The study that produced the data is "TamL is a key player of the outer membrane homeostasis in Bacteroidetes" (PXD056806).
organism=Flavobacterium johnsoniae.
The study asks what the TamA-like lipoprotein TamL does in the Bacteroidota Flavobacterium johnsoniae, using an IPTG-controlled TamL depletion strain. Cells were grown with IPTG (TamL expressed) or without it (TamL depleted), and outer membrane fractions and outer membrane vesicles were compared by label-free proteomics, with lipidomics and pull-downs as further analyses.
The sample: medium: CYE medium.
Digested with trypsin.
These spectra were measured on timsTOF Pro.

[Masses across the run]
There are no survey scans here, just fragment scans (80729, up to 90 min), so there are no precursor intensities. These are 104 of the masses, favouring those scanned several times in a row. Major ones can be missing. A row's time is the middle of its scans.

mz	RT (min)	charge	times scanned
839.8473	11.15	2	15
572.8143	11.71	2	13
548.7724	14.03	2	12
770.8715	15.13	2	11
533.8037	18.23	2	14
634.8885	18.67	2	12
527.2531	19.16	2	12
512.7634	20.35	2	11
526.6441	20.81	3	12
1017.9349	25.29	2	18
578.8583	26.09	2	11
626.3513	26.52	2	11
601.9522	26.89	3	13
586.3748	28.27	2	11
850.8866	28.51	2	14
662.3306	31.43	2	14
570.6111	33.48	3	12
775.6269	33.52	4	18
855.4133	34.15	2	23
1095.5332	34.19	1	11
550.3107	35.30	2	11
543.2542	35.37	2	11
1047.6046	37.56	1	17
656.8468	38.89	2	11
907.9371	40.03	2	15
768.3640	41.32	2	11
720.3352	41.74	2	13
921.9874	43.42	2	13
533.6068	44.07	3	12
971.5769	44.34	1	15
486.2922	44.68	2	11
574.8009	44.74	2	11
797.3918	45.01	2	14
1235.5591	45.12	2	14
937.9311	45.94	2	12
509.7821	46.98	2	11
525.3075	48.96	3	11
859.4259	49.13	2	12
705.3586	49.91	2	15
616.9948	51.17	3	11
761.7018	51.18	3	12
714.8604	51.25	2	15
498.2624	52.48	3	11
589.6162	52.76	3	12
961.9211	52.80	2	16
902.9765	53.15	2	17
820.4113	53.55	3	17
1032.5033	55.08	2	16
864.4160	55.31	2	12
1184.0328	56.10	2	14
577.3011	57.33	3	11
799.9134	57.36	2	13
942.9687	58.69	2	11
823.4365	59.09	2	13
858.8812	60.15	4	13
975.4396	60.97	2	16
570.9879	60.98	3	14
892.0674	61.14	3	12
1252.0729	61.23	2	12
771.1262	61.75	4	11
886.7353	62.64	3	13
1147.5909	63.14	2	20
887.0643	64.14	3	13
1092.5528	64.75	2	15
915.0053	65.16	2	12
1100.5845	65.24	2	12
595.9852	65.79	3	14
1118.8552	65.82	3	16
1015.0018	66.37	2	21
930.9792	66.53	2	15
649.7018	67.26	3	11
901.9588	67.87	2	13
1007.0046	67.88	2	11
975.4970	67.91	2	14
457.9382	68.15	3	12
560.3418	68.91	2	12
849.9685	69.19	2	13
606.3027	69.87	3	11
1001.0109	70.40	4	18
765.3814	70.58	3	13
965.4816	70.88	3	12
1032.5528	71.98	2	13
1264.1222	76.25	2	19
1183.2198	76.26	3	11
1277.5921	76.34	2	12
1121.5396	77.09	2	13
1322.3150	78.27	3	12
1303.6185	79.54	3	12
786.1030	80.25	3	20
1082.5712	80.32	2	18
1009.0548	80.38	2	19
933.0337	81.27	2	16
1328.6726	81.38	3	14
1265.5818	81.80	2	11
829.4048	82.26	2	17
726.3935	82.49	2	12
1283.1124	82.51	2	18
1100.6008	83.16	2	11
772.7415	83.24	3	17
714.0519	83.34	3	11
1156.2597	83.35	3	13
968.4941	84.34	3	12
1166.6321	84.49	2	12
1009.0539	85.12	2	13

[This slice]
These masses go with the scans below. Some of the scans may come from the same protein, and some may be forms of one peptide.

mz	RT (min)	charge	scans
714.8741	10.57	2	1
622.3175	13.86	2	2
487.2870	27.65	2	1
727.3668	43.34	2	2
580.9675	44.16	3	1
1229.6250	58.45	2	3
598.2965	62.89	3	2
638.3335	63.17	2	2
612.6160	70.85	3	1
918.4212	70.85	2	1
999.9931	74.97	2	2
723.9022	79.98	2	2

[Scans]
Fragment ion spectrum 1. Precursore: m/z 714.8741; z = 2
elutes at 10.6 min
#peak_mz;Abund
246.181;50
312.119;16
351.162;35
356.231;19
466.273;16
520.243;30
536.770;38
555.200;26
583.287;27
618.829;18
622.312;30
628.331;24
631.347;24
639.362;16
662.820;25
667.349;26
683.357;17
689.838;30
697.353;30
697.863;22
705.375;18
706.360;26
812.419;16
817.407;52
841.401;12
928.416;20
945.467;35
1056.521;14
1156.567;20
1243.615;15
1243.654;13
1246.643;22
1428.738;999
Assigned peaks:
246.181	y2
356.231	b4
466.273	b5-H2O
583.287	b11-H2O 2+
622.312	y11 2+
706.360	prec-NH3 2+
812.419	b8
817.407	y7
945.467	y8
1243.615	y11
1428.738	prec
Best candidate: GKGLQQAEENQVK (0.99)

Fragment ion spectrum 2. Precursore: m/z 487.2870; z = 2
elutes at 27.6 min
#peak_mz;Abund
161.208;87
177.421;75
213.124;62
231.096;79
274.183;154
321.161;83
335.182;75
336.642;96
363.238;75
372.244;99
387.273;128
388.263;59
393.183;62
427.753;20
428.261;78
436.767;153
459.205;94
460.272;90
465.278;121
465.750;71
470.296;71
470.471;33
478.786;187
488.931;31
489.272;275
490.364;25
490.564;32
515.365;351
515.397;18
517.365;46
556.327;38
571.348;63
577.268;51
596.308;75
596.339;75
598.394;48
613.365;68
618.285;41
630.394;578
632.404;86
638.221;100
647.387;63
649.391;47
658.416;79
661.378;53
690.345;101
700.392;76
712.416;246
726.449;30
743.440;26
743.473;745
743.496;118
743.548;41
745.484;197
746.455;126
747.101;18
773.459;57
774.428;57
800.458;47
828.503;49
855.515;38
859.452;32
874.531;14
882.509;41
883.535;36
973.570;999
Assigned peaks:
231.096	b2
274.183	y2
363.238	y6-H2O 2+
372.244	y6 2+
387.273	y3
427.753	y7-H2O 2+
436.767	y7 2+
459.205	b4
470.296	int LDKI
515.365	y4
613.365	y5-NH3
630.394	y5
700.392	b6
726.449	y6-NH3
743.473	y6
973.570	prec
Best candidate: TELDKIVR (0.99)

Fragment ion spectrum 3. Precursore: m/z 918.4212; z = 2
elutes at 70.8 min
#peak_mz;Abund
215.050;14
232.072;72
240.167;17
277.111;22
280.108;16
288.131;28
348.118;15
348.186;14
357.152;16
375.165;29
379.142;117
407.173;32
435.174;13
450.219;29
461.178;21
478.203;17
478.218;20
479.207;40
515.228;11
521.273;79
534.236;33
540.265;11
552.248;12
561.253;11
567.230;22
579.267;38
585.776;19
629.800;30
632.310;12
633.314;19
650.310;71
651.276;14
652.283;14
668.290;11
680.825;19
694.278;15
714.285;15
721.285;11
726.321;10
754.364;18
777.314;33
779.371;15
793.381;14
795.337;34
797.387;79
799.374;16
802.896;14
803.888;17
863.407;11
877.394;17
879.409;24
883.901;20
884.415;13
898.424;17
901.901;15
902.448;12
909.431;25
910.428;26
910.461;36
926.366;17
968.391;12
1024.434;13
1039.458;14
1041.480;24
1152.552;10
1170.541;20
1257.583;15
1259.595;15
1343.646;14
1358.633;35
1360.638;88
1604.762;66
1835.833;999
Assigned peaks:
232.072	b2
375.165	int MDK
379.142	b3
407.173	int C(+57.02)FV
478.218	b4
521.273	y4
561.253	b5-H2O
579.267	b5
585.776	y9 2+
632.310	y5-H2O
650.310	y5
777.314	b7-H2O
779.371	y6-H2O
795.337	b7
797.387	y6
802.896	y13 2+
909.431	prec-H2O 2+
910.461	y7
926.366	b8
1039.458	b9
1152.552	y9-H2O
1170.541	y9
1257.583	y10
1358.633	y11
1604.762	y13
1835.833	prec
Best candidate: AC(+57.02)FVTSEMLFEMDKK (0.99)

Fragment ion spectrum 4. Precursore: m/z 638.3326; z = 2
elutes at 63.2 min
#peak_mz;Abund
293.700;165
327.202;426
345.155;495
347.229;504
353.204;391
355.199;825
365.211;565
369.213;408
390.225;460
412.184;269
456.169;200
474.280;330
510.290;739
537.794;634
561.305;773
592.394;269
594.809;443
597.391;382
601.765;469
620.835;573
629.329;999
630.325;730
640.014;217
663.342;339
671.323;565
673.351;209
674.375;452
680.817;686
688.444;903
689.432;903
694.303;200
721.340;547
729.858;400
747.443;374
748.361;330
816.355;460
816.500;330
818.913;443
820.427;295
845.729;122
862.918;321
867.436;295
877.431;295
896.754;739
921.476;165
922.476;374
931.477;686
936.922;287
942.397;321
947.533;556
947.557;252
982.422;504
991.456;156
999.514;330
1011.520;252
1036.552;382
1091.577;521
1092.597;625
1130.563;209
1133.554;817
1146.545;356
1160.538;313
Assigned peaks:
327.202	a4
347.229	y3
355.199	b4
510.290	y4
594.809	y10 2+
629.329	prec-H2O 2+
673.351	y5
748.361	b7-H2O
820.427	y6
921.476	y7
1091.577	y9
Best candidate: SPGLTFYYVTK (0.99)

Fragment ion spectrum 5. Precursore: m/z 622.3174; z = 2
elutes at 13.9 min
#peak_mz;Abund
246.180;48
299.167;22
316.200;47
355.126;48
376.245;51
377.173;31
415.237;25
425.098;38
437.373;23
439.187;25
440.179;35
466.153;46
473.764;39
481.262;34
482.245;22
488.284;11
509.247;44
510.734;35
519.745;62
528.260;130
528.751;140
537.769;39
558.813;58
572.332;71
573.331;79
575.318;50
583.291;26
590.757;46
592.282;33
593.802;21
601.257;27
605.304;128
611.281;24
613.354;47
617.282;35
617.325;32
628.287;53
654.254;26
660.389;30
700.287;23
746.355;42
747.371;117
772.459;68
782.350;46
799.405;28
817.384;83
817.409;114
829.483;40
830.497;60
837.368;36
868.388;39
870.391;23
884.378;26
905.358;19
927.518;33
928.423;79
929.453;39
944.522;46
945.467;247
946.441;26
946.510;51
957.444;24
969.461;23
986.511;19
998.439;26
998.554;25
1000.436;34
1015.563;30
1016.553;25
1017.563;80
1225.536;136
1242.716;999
Against scan 1, this peptide measures about 185.11 Da lighter. Shared peaks include that scan's y2, y7 and y8.
Assigned peaks:
246.180	y2
299.167	b3
488.284	y4
528.260	y9-H2O 2+
528.751	y9-NH3 2+
593.802	y10 2+
617.325	y5
746.355	y6
799.405	y7-H2O
817.409	y7
870.391	b8
928.423	y8-NH3
945.467	y8
998.439	b9
Best candidate: GLQQAEENQVK (0.99)

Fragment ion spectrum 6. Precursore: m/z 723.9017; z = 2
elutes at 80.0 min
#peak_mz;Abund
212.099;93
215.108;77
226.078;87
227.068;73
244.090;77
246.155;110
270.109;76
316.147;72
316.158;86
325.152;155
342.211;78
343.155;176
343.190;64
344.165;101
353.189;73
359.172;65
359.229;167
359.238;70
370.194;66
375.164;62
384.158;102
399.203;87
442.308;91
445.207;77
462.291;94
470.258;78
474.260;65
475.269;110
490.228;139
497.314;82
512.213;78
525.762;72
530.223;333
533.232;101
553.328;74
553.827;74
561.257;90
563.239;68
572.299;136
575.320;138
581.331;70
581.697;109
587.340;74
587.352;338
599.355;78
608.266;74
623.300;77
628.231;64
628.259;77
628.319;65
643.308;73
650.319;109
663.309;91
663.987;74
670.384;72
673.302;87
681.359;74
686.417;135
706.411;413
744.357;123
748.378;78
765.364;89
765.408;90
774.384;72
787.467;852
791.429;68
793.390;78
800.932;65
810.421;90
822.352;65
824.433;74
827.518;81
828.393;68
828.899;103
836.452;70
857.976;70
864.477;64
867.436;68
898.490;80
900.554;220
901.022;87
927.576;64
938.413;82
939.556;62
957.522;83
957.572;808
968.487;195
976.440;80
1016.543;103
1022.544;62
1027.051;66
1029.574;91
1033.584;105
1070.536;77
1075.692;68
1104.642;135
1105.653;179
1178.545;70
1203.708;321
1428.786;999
Assigned peaks:
226.078	b2-H2O
227.068	b2-NH3
244.090	b2
246.155	y2
325.152	b3-H2O
342.211	y3-NH3
343.155	b3
359.238	y3
474.260	y4
490.228	b4
530.223	b5-NH3
587.352	y5
643.308	b6-NH3
686.417	y6
744.357	b7-NH3
787.467	y7
900.554	y8
939.556	y9-H2O
957.572	y9
1070.536	b10-H2O
1104.642	y10
1105.653	y10 M+1
1203.708	y11
Best candidate: QDVFGLTVLDLAR (0.99)

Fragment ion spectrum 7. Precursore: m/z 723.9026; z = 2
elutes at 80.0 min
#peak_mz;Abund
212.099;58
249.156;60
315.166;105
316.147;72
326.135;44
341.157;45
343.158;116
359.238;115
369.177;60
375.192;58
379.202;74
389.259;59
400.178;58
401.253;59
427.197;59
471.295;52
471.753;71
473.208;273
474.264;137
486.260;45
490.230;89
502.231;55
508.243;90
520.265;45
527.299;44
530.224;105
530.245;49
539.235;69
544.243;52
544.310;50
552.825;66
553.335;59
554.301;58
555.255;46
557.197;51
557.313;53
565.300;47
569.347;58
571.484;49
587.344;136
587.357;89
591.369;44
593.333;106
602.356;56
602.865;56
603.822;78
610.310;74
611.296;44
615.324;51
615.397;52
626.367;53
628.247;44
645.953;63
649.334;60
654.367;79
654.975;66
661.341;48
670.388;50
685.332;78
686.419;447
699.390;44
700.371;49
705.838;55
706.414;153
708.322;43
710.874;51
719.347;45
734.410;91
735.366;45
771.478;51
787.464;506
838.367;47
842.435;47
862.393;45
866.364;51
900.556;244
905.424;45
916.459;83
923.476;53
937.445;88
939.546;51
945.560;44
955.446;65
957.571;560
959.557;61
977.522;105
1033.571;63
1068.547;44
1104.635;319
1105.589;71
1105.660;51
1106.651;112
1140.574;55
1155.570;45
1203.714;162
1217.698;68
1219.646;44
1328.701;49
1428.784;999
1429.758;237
Same precursor as scan 6 and at about the same time. The peaks in common include that scan's y4, y5, y6, y7, y8, y9, y10 and y11.
Assigned peaks:
315.166	a3
326.135	b3-NH3
343.158	b3
359.238	y3
473.208	b4-NH3
474.264	y4
490.230	b4
530.224	b5-NH3
544.310	y10-NH3 2+
552.825	y10 2+
569.347	y5-H2O
587.357	y5
602.356	y11 2+
686.419	y6
787.464	y7
842.435	b8-H2O
900.556	y8
939.546	y9-H2O
957.571	y9
1104.635	y10
1203.714	y11
Best candidate: QDVFGLTVLDLAR (0.99)

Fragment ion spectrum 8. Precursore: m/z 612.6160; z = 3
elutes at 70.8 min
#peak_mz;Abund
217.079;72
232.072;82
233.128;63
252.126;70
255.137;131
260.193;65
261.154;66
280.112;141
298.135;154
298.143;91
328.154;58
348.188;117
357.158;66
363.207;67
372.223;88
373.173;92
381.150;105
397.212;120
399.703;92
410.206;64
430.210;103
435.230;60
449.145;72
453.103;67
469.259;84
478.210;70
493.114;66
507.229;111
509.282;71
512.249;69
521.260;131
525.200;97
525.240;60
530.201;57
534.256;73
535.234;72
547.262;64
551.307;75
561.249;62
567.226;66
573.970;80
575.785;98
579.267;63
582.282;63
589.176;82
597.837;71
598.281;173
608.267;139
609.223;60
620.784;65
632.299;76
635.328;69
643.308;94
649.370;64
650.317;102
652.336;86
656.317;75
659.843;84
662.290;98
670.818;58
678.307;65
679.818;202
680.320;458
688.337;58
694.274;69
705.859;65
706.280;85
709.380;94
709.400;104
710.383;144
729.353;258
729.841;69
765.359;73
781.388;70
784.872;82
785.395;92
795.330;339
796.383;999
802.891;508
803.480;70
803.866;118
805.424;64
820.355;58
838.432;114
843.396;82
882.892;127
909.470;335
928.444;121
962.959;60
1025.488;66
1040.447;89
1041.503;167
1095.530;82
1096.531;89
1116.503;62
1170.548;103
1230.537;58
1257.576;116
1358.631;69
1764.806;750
The same neutral mass as scan 3, in a different charge state and at about the same time. Shared peaks include that scan's b4, b5, b7, y5, y9, y10, y11 and y13 2+.
Assigned peaks:
232.072	b2
372.223	y3-H2O
478.210	b4
512.249	y8-H2O 2+
521.260	y8 2+
561.249	b5-H2O
579.267	b5
620.784	y10-NH3 2+
632.299	y5-H2O
650.317	y5
670.818	y11-H2O 2+
679.818	y11 2+
729.353	y12 2+
795.330	b7
802.891	y13 2+
882.892	y14 2+
1041.503	y8
1170.548	y9
1257.576	y10
1358.631	y11
1764.806	y14
Best candidate: AC(+57.02)FVTSEMLFEMDKK (0.99)

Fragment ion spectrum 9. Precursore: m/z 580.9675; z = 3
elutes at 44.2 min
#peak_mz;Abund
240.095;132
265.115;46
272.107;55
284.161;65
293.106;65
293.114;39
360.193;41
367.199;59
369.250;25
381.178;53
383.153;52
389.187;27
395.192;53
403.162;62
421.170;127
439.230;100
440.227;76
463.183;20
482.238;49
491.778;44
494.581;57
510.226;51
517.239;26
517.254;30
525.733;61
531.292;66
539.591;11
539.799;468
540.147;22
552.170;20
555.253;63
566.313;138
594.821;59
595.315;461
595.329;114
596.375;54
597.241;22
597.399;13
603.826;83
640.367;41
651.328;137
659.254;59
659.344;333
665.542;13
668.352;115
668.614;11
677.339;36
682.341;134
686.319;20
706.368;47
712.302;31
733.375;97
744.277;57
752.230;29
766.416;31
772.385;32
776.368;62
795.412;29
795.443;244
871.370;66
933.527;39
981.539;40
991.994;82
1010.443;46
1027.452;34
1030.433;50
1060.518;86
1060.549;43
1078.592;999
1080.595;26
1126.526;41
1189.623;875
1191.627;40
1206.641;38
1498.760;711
Assigned peaks:
284.161	int PSV
293.114	int YE
403.162	int YEQ-H2O
421.170	int YEQ
439.230	y3
517.239	b4-H2O
531.292	y9-NH3 2+
539.799	y9 2+
594.821	y10-H2O 2+
595.315	y10-NH3 2+
603.826	y10 2+
640.367	int PSVIKD
659.344	y11-H2O 2+
668.352	y11 2+
795.443	y6
981.539	y8
1078.592	y9
1189.623	y10-NH3
1206.641	y10
1498.760	y12
Best candidate: EIYEQPSVIKDTYR (0.99)

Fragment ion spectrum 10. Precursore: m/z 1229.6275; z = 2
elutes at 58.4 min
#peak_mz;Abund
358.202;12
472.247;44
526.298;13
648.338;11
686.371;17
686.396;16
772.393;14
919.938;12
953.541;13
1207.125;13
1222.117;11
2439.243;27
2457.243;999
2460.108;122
Assigned peaks: no ion series assigned
Best candidate: unassigned

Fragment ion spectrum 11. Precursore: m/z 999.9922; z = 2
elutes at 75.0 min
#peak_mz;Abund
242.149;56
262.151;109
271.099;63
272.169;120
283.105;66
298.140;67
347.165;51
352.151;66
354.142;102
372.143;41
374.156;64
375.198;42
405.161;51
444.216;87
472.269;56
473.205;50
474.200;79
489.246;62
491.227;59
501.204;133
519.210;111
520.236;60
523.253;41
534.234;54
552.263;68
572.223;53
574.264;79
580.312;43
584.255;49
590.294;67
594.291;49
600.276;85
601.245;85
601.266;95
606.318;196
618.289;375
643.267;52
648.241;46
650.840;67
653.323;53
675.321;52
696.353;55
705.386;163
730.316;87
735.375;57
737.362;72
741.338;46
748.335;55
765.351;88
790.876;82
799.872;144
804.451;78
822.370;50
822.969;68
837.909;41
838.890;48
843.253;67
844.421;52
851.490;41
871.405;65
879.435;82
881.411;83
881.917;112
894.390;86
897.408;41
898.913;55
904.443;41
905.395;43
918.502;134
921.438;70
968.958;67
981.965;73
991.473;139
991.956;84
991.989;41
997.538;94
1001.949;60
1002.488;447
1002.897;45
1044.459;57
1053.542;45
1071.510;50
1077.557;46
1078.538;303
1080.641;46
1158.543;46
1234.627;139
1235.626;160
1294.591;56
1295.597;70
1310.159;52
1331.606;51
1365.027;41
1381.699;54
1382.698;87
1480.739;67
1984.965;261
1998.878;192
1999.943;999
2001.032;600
Assigned peaks:
262.151	y2
283.105	b3-H2O
354.142	b4-H2O
501.204	b5-H2O
519.210	b5
590.294	a6
600.276	b6-H2O
601.266	b6-NH3
606.318	y6
618.289	b6
705.386	y7
737.362	a7
748.335	b7-NH3
765.351	b7
804.451	y8
822.370	b8
918.502	y9
921.438	b9
991.473	prec-NH3 2+
1078.538	y10
1234.627	y12
1235.626	y12 M+1
1294.591	b12
1295.597	b12 M+1
1381.699	y13
1382.698	y13 M+1
1480.739	y14
Best candidate: ENGAFVFGVC(+57.02)NVVGSSISR (0.99)

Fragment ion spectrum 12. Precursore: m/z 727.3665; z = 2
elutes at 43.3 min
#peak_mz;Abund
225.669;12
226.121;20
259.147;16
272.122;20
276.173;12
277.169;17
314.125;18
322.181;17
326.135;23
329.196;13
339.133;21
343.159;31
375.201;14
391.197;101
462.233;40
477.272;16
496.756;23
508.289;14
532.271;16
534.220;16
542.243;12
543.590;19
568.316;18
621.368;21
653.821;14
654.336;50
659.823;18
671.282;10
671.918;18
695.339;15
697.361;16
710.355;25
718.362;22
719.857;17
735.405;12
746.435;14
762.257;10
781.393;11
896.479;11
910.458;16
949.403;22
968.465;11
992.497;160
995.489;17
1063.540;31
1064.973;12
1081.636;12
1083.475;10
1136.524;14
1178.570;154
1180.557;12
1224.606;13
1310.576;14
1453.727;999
Assigned peaks:
259.147	b2-NH3
276.173	b2
391.197	b3
462.233	b4
496.756	y8 2+
508.289	y4
532.271	y9 2+
621.368	y5
653.821	y11 2+
718.362	prec-H2O 2+
781.393	y6
992.497	y8
1063.540	y9
1178.570	y10
1453.727	prec
Best candidate: FKDAPNC(+57.02)LYLGR (0.99)

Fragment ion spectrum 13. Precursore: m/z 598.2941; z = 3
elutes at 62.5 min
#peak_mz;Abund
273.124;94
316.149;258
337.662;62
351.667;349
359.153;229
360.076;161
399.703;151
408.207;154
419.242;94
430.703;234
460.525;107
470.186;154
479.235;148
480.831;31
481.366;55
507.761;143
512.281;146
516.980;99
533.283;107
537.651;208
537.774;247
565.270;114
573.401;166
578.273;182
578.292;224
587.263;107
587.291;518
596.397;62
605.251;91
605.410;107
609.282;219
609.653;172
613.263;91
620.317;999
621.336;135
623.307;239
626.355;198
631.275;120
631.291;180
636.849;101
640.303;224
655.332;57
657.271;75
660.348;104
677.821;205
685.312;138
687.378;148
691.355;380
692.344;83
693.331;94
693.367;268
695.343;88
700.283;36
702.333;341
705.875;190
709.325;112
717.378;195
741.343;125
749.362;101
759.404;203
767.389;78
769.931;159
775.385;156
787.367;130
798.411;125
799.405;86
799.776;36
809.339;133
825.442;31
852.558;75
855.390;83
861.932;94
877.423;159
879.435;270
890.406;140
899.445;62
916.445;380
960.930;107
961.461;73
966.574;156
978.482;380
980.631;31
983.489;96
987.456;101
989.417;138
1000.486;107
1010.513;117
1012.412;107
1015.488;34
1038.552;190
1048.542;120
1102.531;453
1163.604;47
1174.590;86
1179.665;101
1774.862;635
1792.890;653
Assigned peaks:
316.149	b5 2+
337.662	y6-NH3 2+
351.667	b6 2+
408.207	b7 2+
419.242	y3
430.703	y7-NH3 2+
533.283	y4
537.774	y9-NH3 2+
578.292	b10-H2O 2+
587.291	b10 2+
613.263	b5-H2O
620.317	y5
631.291	b5
691.355	y6
702.333	b6
775.385	y13 2+
877.423	y7
916.445	b8
961.461	y8-NH3
978.482	y8
1102.531	b9
1792.890	prec
Best candidate: DKYSHALTWASNIMR (0.90)

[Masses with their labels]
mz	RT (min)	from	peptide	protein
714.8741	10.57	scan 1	GKGLQQAEENQVK	dxs
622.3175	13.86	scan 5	GLQQAEENQVK	dxs
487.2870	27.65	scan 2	TELDKIVR	Coenzyme F390 synthetase-like protein (A5FL48)
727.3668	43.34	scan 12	FKDAPNC(+57.02)LYLGR	glmS
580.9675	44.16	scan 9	EIYEQPSVIKDTYR	glmS
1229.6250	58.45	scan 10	unassigned	-
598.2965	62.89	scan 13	DKYSHALTWASNIMR	Coenzyme F390 synthetase-like protein (A5FL48)
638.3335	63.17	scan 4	SPGLTFYYVTK	Coenzyme F390 synthetase-like protein (A5FL48)
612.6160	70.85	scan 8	AC(+57.02)FVTSEMLFEMDKK	Coenzyme F390 synthetase-like protein (A5FL48)
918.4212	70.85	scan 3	AC(+57.02)FVTSEMLFEMDKK	Coenzyme F390 synthetase-like protein (A5FL48)
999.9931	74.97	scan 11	ENGAFVFGVC(+57.02)NVVGSSISR	glmS
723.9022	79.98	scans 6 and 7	QDVFGLTVLDLAR	dxs

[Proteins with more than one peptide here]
- Scans 1, 5, 6 and 7: 3 peptides of 1-deoxy-D-xylulose-5-phosphate synthase (dxs, A0A1M5GGZ7). These scans cover residues 249-261 and 288-300 of its 595 residues.
- Scans 2, 3, 4, 8 and 13: 4 peptides of Coenzyme F390 synthetase-like protein (Fjoh_1040, A5FL48). These scans cover residues 21-28, 114-128, 224-238 and 349-359 of its 436 residues.
- Scans 9, 11 and 12: 3 peptides of Glutamine--fructose-6-phosphate aminotransferase [isomerizing] (glmS, A0A1M5R4V5). These scans cover residues 262-275, 372-390 and 469-480 of its 616 residues.